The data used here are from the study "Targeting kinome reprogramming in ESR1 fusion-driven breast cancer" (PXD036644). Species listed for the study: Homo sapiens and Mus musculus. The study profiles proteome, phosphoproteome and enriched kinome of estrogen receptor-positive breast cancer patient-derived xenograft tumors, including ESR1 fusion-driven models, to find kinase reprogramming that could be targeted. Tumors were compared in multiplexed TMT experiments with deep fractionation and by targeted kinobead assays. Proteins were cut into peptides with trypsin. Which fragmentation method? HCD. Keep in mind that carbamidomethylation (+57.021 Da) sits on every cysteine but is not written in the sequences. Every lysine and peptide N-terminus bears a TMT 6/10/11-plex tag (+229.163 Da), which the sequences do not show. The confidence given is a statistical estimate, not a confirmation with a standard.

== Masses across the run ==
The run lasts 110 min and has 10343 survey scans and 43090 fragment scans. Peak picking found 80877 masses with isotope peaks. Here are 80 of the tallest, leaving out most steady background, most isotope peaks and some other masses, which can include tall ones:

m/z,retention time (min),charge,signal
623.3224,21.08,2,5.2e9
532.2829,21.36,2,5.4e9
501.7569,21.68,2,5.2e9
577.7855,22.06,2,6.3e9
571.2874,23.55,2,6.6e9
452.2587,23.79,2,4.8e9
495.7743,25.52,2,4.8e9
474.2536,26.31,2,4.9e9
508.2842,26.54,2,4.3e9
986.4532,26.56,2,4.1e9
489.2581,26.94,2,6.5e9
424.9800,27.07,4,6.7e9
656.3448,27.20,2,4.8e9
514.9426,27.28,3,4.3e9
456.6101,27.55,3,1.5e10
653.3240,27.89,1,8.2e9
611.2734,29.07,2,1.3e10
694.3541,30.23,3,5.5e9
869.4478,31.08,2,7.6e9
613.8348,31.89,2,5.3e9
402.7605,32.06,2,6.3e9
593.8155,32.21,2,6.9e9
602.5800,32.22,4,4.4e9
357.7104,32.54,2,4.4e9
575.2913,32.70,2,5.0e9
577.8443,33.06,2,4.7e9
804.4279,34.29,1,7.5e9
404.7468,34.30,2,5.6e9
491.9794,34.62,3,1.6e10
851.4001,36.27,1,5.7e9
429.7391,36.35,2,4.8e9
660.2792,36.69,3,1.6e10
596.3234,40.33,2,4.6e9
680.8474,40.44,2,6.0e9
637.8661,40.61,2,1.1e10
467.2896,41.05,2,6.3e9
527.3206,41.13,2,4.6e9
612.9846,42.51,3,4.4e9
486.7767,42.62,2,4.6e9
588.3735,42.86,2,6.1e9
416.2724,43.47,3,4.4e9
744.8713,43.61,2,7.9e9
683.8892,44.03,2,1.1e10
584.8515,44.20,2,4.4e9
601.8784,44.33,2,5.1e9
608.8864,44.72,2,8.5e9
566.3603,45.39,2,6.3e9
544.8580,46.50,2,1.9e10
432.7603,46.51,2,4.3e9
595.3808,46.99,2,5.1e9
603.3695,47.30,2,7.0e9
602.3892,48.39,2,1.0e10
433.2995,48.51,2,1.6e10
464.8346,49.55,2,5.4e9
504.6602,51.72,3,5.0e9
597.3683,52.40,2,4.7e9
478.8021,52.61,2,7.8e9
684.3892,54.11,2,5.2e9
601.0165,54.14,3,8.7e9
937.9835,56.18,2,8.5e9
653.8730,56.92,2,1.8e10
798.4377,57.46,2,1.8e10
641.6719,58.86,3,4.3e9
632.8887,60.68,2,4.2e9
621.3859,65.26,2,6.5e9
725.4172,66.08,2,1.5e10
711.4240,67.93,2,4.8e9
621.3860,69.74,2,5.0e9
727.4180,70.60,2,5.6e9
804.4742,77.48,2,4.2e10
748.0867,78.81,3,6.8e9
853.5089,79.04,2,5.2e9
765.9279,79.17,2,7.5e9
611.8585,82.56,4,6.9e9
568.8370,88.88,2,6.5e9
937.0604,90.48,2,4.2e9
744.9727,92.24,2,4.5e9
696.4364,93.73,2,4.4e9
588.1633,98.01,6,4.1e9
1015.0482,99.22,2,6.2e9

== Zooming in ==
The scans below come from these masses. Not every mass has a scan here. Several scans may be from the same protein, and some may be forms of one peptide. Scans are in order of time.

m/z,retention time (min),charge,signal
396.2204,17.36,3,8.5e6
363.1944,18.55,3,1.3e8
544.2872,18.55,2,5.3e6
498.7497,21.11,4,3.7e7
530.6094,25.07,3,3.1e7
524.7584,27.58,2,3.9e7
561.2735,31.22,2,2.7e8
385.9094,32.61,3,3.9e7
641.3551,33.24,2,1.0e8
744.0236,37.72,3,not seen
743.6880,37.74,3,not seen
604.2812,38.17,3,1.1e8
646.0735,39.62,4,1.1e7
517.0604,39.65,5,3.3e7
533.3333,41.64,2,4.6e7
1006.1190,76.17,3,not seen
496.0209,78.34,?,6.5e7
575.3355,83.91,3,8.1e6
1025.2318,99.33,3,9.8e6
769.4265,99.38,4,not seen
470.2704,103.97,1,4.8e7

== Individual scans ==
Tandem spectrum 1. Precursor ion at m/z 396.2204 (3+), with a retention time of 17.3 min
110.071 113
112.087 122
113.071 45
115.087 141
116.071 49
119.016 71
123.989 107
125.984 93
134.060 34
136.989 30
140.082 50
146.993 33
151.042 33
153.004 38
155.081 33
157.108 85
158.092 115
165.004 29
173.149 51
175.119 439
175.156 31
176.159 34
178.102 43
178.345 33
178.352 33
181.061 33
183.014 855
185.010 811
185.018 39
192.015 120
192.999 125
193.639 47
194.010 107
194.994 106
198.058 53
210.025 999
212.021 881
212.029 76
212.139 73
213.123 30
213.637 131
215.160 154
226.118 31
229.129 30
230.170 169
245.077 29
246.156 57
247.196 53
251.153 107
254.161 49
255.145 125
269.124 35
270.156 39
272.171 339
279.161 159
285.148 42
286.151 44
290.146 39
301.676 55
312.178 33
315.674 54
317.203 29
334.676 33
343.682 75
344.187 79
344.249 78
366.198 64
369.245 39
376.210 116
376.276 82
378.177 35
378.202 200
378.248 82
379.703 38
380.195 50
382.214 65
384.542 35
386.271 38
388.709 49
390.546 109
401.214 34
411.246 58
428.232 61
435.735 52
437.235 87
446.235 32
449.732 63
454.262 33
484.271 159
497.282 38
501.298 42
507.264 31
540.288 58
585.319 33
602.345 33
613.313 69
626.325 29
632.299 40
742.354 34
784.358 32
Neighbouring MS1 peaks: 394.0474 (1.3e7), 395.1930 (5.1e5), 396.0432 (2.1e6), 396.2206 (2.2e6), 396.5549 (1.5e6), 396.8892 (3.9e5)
What it could be:
* RDEERPR (99%)
Protein: Eukaryotic translation initiation factor 3 subunit A (EIF3A, Q14152, Homo sapiens)
Ion assignments: 175.12 y1 | 272.17 y2 | 279.16 y4^2 | 343.68 y5^2 | 386.27 b1 | 193.64 b1^2 | 501.30 b2 | 251.15 b2^2 | 315.67 b3^2 | 380.20 b4^2 | 157.11 y1-18 | 158.09 y1-17 | 254.16 y2-18 | 255.15 y2-17 | 411.25 y3-17 | 540.29 y4-17 | 270.16 y4-18^2 | 334.68 y5-18^2 | 784.36 y6-17 | 484.27 b2-17 | 613.31 b3-17 | 742.35 b4-17 | 449.73 b5-17^2 | 602.35 a3 | 390.55 p-17^3 | 112.09 R-17 immonium | 230.17 whole tag

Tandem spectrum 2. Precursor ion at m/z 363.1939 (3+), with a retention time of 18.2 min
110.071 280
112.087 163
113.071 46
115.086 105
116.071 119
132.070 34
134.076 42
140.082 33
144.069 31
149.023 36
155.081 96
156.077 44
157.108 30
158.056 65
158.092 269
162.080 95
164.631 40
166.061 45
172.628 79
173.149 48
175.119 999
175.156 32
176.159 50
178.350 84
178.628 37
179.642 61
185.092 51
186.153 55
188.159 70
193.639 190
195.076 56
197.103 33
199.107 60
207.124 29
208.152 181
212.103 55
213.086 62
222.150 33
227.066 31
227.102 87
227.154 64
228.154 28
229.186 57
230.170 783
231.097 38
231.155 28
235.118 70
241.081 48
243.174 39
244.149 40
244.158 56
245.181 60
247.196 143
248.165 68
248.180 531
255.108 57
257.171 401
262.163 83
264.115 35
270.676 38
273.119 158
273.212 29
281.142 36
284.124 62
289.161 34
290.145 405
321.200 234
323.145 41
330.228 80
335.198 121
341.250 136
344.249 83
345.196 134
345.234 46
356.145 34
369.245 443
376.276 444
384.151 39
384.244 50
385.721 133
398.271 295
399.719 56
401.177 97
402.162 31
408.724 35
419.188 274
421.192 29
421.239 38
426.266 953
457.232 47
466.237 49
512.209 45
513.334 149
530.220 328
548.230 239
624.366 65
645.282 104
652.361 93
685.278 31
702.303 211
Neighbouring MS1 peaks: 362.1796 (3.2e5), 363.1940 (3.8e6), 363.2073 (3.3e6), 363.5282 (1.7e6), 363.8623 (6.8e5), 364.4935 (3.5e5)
What it could be:
* RGPEEDR (99%)
Protein: Eukaryotic translation initiation factor 3 subunit A (EIF3A, Q14152, Homo sapiens)
Ion assignments: 175.12 y1 | 290.15 y2 | 419.19 y3 | 548.23 y4 | 645.28 y5 | 323.15 y5^2 | 702.30 y6 | 193.64 b1^2 | 222.15 b2^2 | 270.68 b3^2 | 335.20 b4^2 | 399.72 b5^2 | 457.23 b6^2 | 157.11 y1-18 | 158.09 y1-17 | 273.12 y2-17 | 401.18 y3-18 | 402.16 y3-17 | 530.22 y4-18 | 685.28 y6-17 | 426.27 b2-17 | 262.16 b3-17^2 | 652.36 b4-17 | 284.12 internal GPE | 356.15 internal PEE | 112.09 R-17 immonium | 230.17 whole tag

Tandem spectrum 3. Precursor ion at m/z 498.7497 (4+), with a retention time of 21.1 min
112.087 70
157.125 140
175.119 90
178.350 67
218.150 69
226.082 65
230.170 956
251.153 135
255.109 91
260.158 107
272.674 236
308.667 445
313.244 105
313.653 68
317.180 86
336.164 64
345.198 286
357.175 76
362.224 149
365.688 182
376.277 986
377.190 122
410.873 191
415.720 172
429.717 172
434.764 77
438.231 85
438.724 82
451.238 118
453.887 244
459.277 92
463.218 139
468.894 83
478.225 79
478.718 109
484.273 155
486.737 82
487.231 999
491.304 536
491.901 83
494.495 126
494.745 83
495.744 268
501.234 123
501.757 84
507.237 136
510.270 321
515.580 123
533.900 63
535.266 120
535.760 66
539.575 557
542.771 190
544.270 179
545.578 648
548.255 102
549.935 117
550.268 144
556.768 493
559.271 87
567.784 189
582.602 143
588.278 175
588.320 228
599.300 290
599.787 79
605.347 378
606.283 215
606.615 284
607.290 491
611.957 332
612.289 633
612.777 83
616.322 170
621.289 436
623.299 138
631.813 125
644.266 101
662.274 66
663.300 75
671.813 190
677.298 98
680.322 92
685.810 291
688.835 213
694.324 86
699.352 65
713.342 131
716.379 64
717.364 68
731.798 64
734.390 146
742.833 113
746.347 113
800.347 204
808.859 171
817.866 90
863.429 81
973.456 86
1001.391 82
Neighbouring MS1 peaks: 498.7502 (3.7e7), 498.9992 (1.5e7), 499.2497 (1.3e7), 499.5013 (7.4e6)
What it could be:
* DRDNQDREENDK (99%)
Protein: Eukaryotic translation initiation factor 3 subunit A (EIF3A, Q14152, Homo sapiens)
Ion assignments: 376.28 y1 | 491.30 y2 | 605.35 y3 | 734.39 y4 | 863.43 y5 | 510.27 y6^2 | 567.78 y7^2 | 631.81 y8^2 | 688.84 y9^2 | 746.35 y10^2 | 549.94 y11^3 | 345.20 b1 | 251.15 b2^2 | 616.32 b3 | 308.67 b3^2 | 365.69 b4^2 | 429.72 b5^2 | 973.46 b6 | 487.23 b6^2 | 377.19 b7^3 | 694.32 b9^2 | 463.22 b9^3 | 501.23 b10^3 | 808.86 b11^2 | 539.58 b11^3 | 716.38 y4-18 | 717.36 y4-17 | 501.76 y6-17^2 | 559.27 y7-17^2 | 623.30 y8-17^2 | 680.32 y9-17^2 | 484.27 b2-17 | 599.30 b3-17 | 713.34 b4-17 | 357.18 b4-17^2 | 478.23 b6-18^2 | 478.72 b6-17^2 | 556.77 b7-17^2 | 621.29 b8-17^2 | 685.81 b9-17^2 | 742.83 b10-17^2 | 800.35 b11-17^2 | 494.50 p-17^4 | 112.09 R-17 immonium | 230.17 whole tag | 494.75 p-17^4 iso1 | 550.27 y11^3 iso1

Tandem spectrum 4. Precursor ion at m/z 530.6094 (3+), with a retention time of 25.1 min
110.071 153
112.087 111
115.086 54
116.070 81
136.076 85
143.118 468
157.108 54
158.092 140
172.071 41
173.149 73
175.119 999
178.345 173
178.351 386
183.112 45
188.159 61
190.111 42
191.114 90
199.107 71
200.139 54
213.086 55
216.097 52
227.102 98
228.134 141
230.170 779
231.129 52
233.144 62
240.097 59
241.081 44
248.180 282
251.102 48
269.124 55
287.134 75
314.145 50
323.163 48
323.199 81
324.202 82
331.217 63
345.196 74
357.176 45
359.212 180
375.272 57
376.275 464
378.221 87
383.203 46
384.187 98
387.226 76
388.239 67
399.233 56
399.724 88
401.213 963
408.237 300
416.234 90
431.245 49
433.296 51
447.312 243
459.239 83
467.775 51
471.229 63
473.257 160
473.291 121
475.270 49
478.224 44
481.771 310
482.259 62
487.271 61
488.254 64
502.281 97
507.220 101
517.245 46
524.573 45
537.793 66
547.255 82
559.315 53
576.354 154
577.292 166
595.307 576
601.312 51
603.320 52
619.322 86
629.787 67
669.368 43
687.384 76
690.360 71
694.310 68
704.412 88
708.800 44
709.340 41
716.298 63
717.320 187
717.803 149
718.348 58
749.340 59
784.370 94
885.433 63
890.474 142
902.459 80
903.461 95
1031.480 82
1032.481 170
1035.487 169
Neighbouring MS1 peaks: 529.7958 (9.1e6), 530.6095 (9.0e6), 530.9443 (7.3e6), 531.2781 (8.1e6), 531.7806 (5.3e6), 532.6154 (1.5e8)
What it could be:
* EENDKDPER (95%)
Protein: Eukaryotic translation initiation factor 3 subunit A (EIF3A, Q14152, Homo sapiens)
Ion assignments: 175.12 y1 | 401.21 y3 | 359.21 b1 | 488.25 b2 | 717.32 b4 | 537.79 b5^2 | 595.31 b6^2 | 157.11 y1-18 | 158.09 y1-17 | 287.13 y2-17 | 383.20 y3-18 | 384.19 y3-17 | 331.22 a1 | 112.09 R-17 immonium | 230.17 whole tag

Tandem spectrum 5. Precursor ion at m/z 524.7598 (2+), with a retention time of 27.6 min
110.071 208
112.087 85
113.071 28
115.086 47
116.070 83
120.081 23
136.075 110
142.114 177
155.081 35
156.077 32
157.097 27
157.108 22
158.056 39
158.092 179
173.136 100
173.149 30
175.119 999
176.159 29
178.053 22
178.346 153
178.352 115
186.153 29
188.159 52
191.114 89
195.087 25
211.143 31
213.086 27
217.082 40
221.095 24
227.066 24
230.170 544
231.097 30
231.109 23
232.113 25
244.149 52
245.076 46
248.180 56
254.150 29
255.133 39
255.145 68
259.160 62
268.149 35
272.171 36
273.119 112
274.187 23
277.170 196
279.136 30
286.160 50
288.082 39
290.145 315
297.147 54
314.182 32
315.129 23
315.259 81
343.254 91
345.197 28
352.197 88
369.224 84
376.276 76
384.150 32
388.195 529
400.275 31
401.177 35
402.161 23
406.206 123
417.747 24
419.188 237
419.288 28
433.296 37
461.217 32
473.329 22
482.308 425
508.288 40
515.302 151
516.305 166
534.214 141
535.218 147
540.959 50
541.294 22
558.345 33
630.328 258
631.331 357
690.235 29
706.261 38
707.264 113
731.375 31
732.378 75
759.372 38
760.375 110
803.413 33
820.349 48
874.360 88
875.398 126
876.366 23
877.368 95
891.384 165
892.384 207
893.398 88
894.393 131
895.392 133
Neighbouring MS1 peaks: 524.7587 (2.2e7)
What it could be:
* LGDDEDR (99%)
Protein: Eukaryotic translation initiation factor 3 subunit A (EIF3A, Q14152, Homo sapiens)
Ion assignments: 175.12 y1 | 290.15 y2 | 419.19 y3 | 534.21 y4 | 706.26 y6 | 343.25 b1 | 400.28 b2 | 515.30 b3 | 630.33 b4 | 759.37 b5 | 157.11 y1-18 | 158.09 y1-17 | 273.12 y2-17 | 401.18 y3-18 | 402.16 y3-17 | 315.26 a1 | 731.38 a5 | 288.08 internal GDD | 112.09 R-17 immonium | 230.17 whole tag

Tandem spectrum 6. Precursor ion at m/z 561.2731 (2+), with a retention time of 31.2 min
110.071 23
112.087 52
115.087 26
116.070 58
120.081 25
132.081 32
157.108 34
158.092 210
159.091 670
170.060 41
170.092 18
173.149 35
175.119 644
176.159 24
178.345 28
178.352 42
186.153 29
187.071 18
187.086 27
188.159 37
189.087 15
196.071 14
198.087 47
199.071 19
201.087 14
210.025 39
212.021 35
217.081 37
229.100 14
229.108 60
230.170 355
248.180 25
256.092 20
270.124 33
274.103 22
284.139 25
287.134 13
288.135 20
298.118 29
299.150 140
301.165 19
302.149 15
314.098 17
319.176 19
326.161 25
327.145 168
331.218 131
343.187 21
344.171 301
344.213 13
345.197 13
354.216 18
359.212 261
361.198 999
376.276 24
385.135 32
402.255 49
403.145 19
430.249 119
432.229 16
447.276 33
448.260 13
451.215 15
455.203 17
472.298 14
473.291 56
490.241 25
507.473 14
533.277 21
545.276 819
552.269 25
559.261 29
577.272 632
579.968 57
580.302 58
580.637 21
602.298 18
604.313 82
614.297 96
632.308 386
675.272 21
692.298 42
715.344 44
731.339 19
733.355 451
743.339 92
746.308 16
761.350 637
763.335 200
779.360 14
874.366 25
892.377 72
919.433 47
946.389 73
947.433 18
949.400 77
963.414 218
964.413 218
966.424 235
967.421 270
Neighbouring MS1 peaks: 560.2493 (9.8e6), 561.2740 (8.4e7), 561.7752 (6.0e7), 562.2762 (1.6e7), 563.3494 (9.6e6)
What it could be:
* EADSEWR (99%)
Protein: Eukaryotic translation initiation factor 3 subunit A (EIF3A, Q14152, Homo sapiens)
Ion assignments: 175.12 y1 | 361.20 y2 | 490.24 y3 | 577.27 y4 | 692.30 y5 | 763.34 y6 | 359.21 b1 | 430.25 b2 | 545.28 b3 | 632.31 b4 | 761.35 b5 | 947.43 b6 | 157.11 y1-18 | 158.09 y1-17 | 343.19 y2-18 | 344.17 y2-17 | 559.26 y4-18 | 675.27 y5-17 | 746.31 y6-17 | 614.30 b4-18 | 743.34 b5-18 | 331.22 a1 | 402.26 a2 | 604.31 a4 | 733.36 a5 | 919.43 a6 | 552.27 p-18^2 | 187.07 internal AD | 189.09 internal SE-28 | 199.07 internal SE-18 | 217.08 internal SE | 256.09 internal ADS-18 | 274.10 internal ADS | 403.15 internal ADSE | 112.09 R-17 immonium | 159.09 W immonium | 230.17 whole tag

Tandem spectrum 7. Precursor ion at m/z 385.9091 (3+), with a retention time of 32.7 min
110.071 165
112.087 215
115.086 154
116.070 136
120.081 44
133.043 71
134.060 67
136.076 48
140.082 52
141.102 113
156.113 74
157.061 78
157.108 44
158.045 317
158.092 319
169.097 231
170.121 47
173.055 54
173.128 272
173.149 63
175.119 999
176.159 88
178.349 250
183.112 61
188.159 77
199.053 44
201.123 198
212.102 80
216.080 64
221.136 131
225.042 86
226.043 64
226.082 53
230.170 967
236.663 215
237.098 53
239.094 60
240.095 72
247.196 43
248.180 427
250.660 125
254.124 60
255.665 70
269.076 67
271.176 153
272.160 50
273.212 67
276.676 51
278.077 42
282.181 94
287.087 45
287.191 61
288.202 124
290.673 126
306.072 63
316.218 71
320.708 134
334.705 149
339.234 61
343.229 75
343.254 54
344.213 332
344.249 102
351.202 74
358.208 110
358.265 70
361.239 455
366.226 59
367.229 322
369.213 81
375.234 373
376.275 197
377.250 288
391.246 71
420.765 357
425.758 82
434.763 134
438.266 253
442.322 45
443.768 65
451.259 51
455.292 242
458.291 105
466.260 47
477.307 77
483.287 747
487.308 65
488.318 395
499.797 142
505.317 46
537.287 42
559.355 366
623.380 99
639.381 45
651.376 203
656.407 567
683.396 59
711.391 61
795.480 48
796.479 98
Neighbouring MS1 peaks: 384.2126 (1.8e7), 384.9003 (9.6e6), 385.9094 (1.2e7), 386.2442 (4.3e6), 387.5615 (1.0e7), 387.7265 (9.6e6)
What it could be:
* NRPALSLR (99%)
Protein: Very long chain fatty acid elongase 2 (ELOVL2, Q9NXB9, Homo sapiens)
Ion assignments: 175.12 y1 | 288.20 y2 | 375.23 y3 | 488.32 y4 | 559.36 y5 | 656.41 y6 | 344.21 b1 | 250.66 b2^2 | 334.71 b4^2 | 391.25 b5^2 | 434.76 b6^2 | 157.11 y1-18 | 158.09 y1-17 | 271.18 y2-17 | 358.21 y3-17 | 639.38 y6-17 | 795.48 y7-17 | 483.29 b2-17 | 290.67 b3-17^2 | 651.38 b4-17 | 425.76 b6-18^2 | 316.22 a1 | 272.16 internal ALS | 282.18 internal PAL | 369.21 internal PALS | 112.09 R-17 immonium | 230.17 whole tag

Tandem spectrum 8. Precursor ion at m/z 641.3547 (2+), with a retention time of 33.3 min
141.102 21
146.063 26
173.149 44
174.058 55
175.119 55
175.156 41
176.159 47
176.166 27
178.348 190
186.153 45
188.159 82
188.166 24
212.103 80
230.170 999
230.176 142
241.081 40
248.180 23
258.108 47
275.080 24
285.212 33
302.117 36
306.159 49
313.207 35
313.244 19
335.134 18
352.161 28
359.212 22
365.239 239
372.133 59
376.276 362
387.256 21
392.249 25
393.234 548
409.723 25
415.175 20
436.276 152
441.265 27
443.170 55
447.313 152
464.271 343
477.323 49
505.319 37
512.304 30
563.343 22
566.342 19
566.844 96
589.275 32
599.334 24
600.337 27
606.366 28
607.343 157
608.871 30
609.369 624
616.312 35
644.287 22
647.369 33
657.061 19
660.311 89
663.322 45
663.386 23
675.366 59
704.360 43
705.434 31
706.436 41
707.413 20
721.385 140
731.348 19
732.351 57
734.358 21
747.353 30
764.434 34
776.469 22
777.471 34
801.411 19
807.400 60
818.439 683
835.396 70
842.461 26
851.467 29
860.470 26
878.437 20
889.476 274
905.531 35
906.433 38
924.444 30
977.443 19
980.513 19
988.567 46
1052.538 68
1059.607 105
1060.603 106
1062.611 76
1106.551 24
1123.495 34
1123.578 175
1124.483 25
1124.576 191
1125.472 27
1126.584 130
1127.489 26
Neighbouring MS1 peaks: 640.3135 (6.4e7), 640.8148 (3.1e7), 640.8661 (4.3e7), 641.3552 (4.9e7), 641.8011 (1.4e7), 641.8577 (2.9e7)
What it could be:
* YAPNCAK (99%)
Protein: PDZ and LIM domain protein 7 (Pdlim7, Q3TJD7, Mus musculus)
Ion assignments: 376.28 y1 | 447.31 y2 | 607.34 y3 | 721.39 y4 | 818.44 y5 | 409.72 y5^2 | 889.48 y6 | 393.23 b1 | 464.27 b2 | 675.37 b4 | 835.40 b5 | 906.43 b6 | 704.36 y4-17 | 801.41 y5-17 | 365.24 a1 | 436.28 a2 | 647.37 a4 | 807.40 a5 | 878.44 a6 | 372.13 internal PNC | 443.17 internal APNC | 230.17 whole tag

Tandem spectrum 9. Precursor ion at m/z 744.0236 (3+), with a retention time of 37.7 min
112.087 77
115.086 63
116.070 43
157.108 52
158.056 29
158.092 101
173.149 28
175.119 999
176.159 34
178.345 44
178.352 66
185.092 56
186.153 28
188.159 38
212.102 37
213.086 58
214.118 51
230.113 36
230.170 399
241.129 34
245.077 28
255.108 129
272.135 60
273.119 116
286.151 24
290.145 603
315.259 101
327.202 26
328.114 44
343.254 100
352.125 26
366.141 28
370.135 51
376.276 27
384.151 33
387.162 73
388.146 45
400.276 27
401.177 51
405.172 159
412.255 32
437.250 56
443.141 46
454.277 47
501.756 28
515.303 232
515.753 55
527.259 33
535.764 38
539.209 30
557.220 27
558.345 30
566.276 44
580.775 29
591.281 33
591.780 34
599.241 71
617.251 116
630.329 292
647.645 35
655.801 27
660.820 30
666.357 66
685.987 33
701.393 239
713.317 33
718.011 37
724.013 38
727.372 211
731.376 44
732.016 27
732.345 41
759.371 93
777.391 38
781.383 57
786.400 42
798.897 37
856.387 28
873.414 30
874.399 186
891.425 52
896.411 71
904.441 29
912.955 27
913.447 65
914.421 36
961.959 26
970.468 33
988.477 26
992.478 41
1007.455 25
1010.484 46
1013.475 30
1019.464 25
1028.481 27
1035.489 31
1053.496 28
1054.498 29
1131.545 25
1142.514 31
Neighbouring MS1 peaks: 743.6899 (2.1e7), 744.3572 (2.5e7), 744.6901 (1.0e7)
What it could be:
* LGDDEDREPSLRPDDDR at M+1 (99%)
Protein: Eukaryotic translation initiation factor 3 subunit A (EIF3A, Q14152, Homo sapiens)
Ion assignments: 175.12 y1 | 290.15 y2 | 405.17 y3 | 617.25 y5 | 535.76 y9^2 | 343.25 b1 | 400.28 b2 | 515.30 b3 | 630.33 b4 | 759.37 b5 | 874.40 b6 | 515.75 b7^2 | 912.96 b14^2 | 970.47 b15^2 | 157.11 y1-18 | 158.09 y1-17 | 272.14 y2-18 | 273.12 y2-17 | 387.16 y3-18 | 388.15 y3-17 | 599.24 y5-18 | 1053.50 y9-17 | 591.28 y10-18^2 | 856.39 b6-18 | 1013.48 b7-17 | 1142.51 b8-17 | 904.44 b14-17^2 | 1019.46 b16-17^2 | 315.26 a1 | 731.38 a5 | 185.09 internal PS | 213.09 internal PD | 245.08 internal DE | 286.15 internal RE | 328.11 internal PDD | 401.18 internal EDR | 443.14 internal PDDD | 454.28 internal PSLR | 666.36 internal PSLRPD | 112.09 R-17 immonium | 230.17 whole tag | 591.78 y10-18^2 iso1 | 1054.50 y9-17 iso1

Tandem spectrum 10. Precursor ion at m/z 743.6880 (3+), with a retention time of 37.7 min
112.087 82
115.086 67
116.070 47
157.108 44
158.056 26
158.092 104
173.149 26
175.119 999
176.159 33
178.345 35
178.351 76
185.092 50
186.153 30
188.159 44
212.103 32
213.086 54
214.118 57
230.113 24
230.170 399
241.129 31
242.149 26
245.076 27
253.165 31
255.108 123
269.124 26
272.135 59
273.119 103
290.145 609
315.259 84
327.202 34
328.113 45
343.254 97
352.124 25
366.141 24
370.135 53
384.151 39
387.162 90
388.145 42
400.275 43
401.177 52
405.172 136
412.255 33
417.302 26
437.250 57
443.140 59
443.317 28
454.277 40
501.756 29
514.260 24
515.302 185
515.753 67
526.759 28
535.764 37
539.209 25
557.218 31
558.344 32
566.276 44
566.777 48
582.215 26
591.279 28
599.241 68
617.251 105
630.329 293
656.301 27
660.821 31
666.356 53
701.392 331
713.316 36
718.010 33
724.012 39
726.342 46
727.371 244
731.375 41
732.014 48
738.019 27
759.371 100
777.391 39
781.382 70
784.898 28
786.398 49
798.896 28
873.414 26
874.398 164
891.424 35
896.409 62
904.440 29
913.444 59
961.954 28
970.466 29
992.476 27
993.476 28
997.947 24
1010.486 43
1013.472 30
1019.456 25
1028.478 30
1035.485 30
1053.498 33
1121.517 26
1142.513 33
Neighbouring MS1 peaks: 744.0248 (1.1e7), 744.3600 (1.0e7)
Compared with scan 5, this peptide measures about 1180.54 Da heavier. Recurring here: scan 5's b1, b2, b3, b4, b5, y1 and y2.
What it could be:
* LGDDEDREPSLRPDDDR (99%)
Protein: Eukaryotic translation initiation factor 3 subunit A (EIF3A, Q14152, Homo sapiens)
Ion assignments: 175.12 y1 | 290.15 y2 | 405.17 y3 | 617.25 y5 | 535.76 y9^2 | 343.25 b1 | 400.28 b2 | 515.30 b3 | 630.33 b4 | 759.37 b5 | 874.40 b6 | 515.75 b7^2 | 970.47 b15^2 | 157.11 y1-18 | 158.09 y1-17 | 272.14 y2-18 | 273.12 y2-17 | 387.16 y3-18 | 388.15 y3-17 | 599.24 y5-18 | 1053.50 y9-17 | 526.76 y9-18^2 | 591.28 y10-18^2 | 1013.47 b7-17 | 1142.51 b8-17 | 904.44 b14-17^2 | 961.95 b15-17^2 | 1019.46 b16-17^2 | 315.26 a1 | 731.38 a5 | 738.02 p-17^3 | 185.09 internal PS | 213.09 internal PD | 245.08 internal DE | 328.11 internal PDD | 401.18 internal EDR | 443.14 internal PDDD | 454.28 internal PSLR | 666.36 internal PSLRPD | 112.09 R-17 immonium | 230.17 whole tag

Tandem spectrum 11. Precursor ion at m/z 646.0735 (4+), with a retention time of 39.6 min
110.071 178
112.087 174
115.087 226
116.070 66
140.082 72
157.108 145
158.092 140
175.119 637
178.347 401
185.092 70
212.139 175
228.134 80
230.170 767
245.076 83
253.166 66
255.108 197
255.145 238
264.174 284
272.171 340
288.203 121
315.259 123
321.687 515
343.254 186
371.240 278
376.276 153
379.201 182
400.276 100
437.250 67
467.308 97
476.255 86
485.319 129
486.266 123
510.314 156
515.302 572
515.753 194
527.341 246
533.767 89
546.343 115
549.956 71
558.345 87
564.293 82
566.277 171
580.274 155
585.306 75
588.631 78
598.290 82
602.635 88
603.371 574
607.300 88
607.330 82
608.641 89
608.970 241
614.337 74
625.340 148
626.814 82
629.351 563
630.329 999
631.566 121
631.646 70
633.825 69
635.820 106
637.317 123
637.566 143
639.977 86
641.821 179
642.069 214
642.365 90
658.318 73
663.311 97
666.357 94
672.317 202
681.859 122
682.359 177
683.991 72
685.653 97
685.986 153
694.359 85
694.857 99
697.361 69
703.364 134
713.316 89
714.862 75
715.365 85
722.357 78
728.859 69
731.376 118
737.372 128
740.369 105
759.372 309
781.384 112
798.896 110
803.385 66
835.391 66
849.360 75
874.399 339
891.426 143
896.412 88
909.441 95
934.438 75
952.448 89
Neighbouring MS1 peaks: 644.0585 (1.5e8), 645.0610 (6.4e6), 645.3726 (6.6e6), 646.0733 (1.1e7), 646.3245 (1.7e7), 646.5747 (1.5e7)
Against scan 10, the neutral mass is about 352.22 Da heavier. Recurring here: scan 10's b1, b2, b3, b4, b5, b6, b7^2 and y1. Shifted by that mass: that scan's y2 to 642.37 (y5 here).
What it could be:
* LGDDEDREPSLRPDDDRVPR (99%)
Protein: Eukaryotic translation initiation factor 3 subunit A (EIF3A, Q14152, Homo sapiens)
Ion assignments: 175.12 y1 | 272.17 y2 | 371.24 y3 | 527.34 y4 | 264.17 y4^2 | 642.37 y5 | 321.69 y5^2 | 379.20 y6^2 | 343.25 b1 | 400.28 b2 | 515.30 b3 | 630.33 b4 | 759.37 b5 | 874.40 b6 | 515.75 b7^2 | 580.27 b8^2 | 672.32 b10^2 | 728.86 b11^2 | 608.97 b14^3 | 685.65 b16^3 | 157.11 y1-18 | 158.09 y1-17 | 255.15 y2-17 | 510.31 y4-17 | 625.34 y5-17 | 740.37 y6-17 | 952.45 y8-17 | 703.36 y12-17^2 | 663.31 b10-18^2 | 315.26 a1 | 731.38 a5 | 641.82 p-17^4 | 185.09 internal PS | 245.08 internal DE | 666.36 internal PSLRPD | 112.09 R-17 immonium | 230.17 whole tag | 642.07 p-17^4 iso1 | 685.99 b16^3 iso1

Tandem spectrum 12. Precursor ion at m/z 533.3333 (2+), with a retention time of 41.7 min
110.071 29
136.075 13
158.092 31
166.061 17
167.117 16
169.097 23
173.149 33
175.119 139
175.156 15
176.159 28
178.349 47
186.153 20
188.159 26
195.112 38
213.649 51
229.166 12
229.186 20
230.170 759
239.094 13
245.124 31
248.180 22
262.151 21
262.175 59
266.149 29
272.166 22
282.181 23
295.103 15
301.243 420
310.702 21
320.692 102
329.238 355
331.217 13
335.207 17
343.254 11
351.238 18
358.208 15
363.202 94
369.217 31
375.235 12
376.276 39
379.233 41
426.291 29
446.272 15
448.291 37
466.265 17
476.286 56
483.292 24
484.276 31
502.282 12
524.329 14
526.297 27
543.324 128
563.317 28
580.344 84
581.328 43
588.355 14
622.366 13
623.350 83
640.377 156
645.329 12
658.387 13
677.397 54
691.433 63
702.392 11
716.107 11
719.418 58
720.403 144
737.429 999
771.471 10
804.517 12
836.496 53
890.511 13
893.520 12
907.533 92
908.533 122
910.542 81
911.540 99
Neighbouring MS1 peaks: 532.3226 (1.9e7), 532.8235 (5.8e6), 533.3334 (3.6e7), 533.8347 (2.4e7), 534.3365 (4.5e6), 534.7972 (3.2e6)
What it could be:
* VPPPALSR (99%)
Protein: Eukaryotic translation initiation factor 3 subunit A (EIF3A, Q14152, Homo sapiens)
Ion assignments: 175.12 y1 | 262.15 y2 | 375.24 y3 | 446.27 y4 | 543.32 y5 | 272.17 y5^2 | 640.38 y6 | 320.69 y6^2 | 737.43 y7 | 369.22 y7^2 | 329.24 b1 | 426.29 b2 | 691.43 b5 | 804.52 b6 | 158.09 y1-17 | 245.12 y2-17 | 358.21 y3-17 | 526.30 y5-17 | 622.37 y6-18 | 623.35 y6-17 | 719.42 y7-18 | 720.40 y7-17 | 301.24 a1 | 524.33 p-18^2 | 167.12 internal PP-28 | 169.10 internal PA | 195.11 internal PP | 266.15 internal PPA | 282.18 internal PAL | 363.20 internal PPPA | 379.23 internal PPAL | 466.27 internal PPALS | 476.29 internal PPPAL | 563.32 internal PPPALS | 230.17 whole tag

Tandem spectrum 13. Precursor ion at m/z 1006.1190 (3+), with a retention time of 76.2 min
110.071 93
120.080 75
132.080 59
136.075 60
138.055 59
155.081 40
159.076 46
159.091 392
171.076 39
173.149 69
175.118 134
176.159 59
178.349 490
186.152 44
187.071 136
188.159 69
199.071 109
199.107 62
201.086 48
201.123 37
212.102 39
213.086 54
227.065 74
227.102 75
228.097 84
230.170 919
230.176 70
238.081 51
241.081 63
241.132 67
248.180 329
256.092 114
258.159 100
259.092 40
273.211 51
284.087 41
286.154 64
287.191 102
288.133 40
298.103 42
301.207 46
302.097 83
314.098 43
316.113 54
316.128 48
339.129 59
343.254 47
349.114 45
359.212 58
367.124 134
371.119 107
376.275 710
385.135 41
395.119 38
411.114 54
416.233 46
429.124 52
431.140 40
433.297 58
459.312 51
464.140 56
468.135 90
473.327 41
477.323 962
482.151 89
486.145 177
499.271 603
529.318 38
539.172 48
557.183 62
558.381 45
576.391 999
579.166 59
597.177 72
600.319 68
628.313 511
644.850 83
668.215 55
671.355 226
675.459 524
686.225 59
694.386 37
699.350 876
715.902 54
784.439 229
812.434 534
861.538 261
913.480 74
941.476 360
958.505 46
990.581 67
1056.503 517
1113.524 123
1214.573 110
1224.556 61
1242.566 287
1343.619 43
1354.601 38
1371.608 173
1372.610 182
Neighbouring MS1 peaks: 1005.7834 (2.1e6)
What it could be: no peptide assigned

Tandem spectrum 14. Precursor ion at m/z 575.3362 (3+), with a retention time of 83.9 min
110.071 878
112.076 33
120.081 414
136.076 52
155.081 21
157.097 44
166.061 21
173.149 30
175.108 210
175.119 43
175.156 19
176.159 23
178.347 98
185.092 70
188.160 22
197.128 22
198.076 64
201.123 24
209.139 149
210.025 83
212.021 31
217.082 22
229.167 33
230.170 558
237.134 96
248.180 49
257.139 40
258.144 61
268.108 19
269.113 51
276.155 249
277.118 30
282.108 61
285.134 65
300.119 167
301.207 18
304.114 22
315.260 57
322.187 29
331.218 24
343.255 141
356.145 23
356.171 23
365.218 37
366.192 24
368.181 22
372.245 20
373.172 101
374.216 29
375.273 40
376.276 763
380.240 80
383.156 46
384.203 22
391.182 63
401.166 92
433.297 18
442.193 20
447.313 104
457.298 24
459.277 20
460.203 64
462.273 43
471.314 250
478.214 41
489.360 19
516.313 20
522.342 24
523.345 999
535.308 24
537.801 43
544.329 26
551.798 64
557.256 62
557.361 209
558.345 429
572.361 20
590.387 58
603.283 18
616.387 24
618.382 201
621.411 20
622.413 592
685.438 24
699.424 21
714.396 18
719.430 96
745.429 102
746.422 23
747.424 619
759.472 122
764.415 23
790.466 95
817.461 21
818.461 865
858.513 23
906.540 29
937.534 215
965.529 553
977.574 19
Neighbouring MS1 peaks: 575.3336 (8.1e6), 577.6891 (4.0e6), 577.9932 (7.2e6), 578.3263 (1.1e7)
What it could be:
* IQFEAFHVFK (99%)
Protein: Calcium-binding protein 39 (CAB39, Q9Y376, Homo sapiens) (or a close relative)
Ion assignments: 376.28 y1 | 523.35 y2 | 622.41 y3 | 759.47 y4 | 380.24 y4^2 | 906.54 y5 | 977.57 y6 | 343.26 b1 | 471.31 b2 | 618.38 b3 | 747.42 b4 | 818.46 b5 | 965.53 b6 | 551.80 b7^2 | 315.26 a1 | 590.39 a3 | 719.43 a4 | 790.47 a5 | 937.53 a6 | 209.14 internal HV-28 | 237.13 internal HV | 257.14 internal FH-28 | 277.12 internal FE | 285.13 internal FH | 356.17 internal AFH | 384.20 internal FHV | 110.07 H immonium | 120.08 F immonium | 230.17 whole tag

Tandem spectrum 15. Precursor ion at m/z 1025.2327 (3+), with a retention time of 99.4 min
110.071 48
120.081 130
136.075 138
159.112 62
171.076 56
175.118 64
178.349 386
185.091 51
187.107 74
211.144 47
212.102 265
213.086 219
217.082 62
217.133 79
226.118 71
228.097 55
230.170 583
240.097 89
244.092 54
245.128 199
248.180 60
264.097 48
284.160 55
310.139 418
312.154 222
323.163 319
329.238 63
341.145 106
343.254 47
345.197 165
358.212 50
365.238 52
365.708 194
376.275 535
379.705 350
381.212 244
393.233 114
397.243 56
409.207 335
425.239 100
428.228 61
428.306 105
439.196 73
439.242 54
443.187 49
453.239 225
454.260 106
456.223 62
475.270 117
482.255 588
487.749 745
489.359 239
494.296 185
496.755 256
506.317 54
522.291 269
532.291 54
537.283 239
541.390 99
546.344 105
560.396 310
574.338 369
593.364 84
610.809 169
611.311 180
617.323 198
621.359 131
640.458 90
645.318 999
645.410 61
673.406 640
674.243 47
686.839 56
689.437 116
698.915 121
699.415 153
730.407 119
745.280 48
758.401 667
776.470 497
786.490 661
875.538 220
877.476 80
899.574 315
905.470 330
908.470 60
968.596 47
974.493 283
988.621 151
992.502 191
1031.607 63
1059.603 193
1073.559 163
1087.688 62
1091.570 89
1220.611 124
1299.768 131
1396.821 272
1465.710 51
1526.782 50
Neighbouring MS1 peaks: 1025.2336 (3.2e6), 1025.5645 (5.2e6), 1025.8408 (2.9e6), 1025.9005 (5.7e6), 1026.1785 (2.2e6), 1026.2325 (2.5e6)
What it could be:
* DHYIFSVESTGVLPPDVLVSEAIK (99%)
Protein: DNA-directed RNA polymerases I and III subunit RPAC1 (POLR1C, O15160, Homo sapiens)
Ion assignments: 376.28 y1 | 489.36 y2 | 560.40 y3 | 689.44 y4 | 776.47 y5 | 875.54 y6 | 988.62 y7 | 1087.69 y8 | 1299.77 y10 | 1396.82 y11 | 698.92 y11^2 | 345.20 b1 | 482.26 b2 | 645.32 b3 | 323.16 b3^2 | 758.40 b4 | 379.71 b4^2 | 905.47 b5 | 453.24 b5^2 | 992.50 b6 | 496.76 b6^2 | 1091.57 b7 | 1220.61 b8 | 610.81 b8^2 | 1465.71 b11 | 974.49 b6-18 | 487.75 b6-18^2 | 1073.56 b7-18 | 537.28 b7-18^2 | 454.26 a2 | 617.32 a3 | 730.41 a4 | 877.48 a5 | 159.11 internal SV-28 | 185.09 internal PD-28 | 187.11 internal SV | 211.14 internal LP | 213.09 internal PD | 217.08 internal ES | 310.14 internal PPD | 312.15 internal PDV | 409.21 internal PPDV | 425.24 internal PDVL | 522.29 internal PPDVL | 621.36 internal PPDVLV | 110.07 H immonium | 120.08 F immonium | 136.08 Y immonium | 230.17 whole tag | 611.31 b8^2 iso1 | 699.42 y11^2 iso1

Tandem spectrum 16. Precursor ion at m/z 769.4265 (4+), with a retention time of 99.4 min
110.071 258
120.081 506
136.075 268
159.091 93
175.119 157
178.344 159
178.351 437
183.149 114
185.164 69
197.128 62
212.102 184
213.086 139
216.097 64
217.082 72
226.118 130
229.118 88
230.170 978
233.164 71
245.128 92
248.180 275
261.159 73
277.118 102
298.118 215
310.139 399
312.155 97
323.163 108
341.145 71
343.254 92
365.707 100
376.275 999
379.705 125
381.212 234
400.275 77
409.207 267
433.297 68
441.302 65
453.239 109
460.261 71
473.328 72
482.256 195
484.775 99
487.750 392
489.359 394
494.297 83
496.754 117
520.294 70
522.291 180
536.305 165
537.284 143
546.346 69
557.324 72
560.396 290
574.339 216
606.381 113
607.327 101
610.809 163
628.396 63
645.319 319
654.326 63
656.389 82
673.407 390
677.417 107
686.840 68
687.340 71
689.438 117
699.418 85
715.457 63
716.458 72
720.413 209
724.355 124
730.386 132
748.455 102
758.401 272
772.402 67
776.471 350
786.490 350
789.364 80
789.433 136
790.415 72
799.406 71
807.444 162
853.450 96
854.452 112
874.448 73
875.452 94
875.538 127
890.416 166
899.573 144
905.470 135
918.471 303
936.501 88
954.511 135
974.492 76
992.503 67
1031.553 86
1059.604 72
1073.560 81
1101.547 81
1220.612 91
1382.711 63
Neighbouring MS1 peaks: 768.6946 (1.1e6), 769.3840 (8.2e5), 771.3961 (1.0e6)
What it could be:
* DHYIFSVESTGVLPPDVLVSEAIK at M+1 (99%)
Protein: DNA-directed RNA polymerases I and III subunit RPAC1 (POLR1C, O15160, Homo sapiens)
Ion assignments: 376.28 y1 | 489.36 y2 | 560.40 y3 | 689.44 y4 | 776.47 y5 | 875.54 y6 | 482.26 b2 | 645.32 b3 | 323.16 b3^2 | 758.40 b4 | 379.71 b4^2 | 905.47 b5 | 453.24 b5^2 | 992.50 b6 | 496.75 b6^2 | 1220.61 b8 | 610.81 b8^2 | 654.33 b9^2 | 974.49 b6-18 | 487.75 b6-18^2 | 1073.56 b7-18 | 537.28 b7-18^2 | 724.36 b11-18^2 | 310.14 internal PPD | 312.16 internal PDV | 409.21 internal PPDV | 522.29 internal PPDVL | 110.07 H immonium | 120.08 F immonium | 136.08 Y immonium | 230.17 whole tag

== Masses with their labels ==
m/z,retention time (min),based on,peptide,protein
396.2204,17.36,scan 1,RDEERPR,EIF3A
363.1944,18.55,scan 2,RGPEEDR,EIF3A
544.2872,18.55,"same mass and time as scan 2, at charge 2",RGPEEDR,EIF3A
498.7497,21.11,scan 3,DRDNQDREENDK,EIF3A
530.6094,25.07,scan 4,EENDKDPER,EIF3A
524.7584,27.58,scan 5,LGDDEDR,EIF3A
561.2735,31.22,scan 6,EADSEWR,EIF3A
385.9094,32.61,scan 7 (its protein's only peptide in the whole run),NRPALSLR,ELOVL2 (rests on one peptide)
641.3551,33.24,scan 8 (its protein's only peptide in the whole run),YAPNCAK,Pdlim7 (rests on one peptide)
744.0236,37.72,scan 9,LGDDEDREPSLRPDDDR at M+1,EIF3A
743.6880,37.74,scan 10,LGDDEDREPSLRPDDDR,EIF3A
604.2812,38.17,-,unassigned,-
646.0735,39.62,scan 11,LGDDEDREPSLRPDDDRVPR,EIF3A
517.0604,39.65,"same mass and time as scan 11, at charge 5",LGDDEDREPSLRPDDDRVPR,EIF3A
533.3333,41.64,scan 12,VPPPALSR,EIF3A
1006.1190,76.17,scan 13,unassigned,-
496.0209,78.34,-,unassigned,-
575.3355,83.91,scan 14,IQFEAFHVFK,CAB39 (or a close relative)
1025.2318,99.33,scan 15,DHYIFSVESTGVLPPDVLVSEAIK,POLR1C
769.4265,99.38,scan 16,DHYIFSVESTGVLPPDVLVSEAIK at M+1,POLR1C
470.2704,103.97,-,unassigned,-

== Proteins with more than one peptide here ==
- Scans 1, 2, 3, 4, 5, 6, 9, 10, 11 and 12: 9 peptides of Eukaryotic translation initiation factor 3 subunit A (EIF3A, Q14152, Homo sapiens). These scans cover residues 904-910, 932-938, 940-959, 970-976, 1210-1225 and 1330-1337 of its 1382 residues.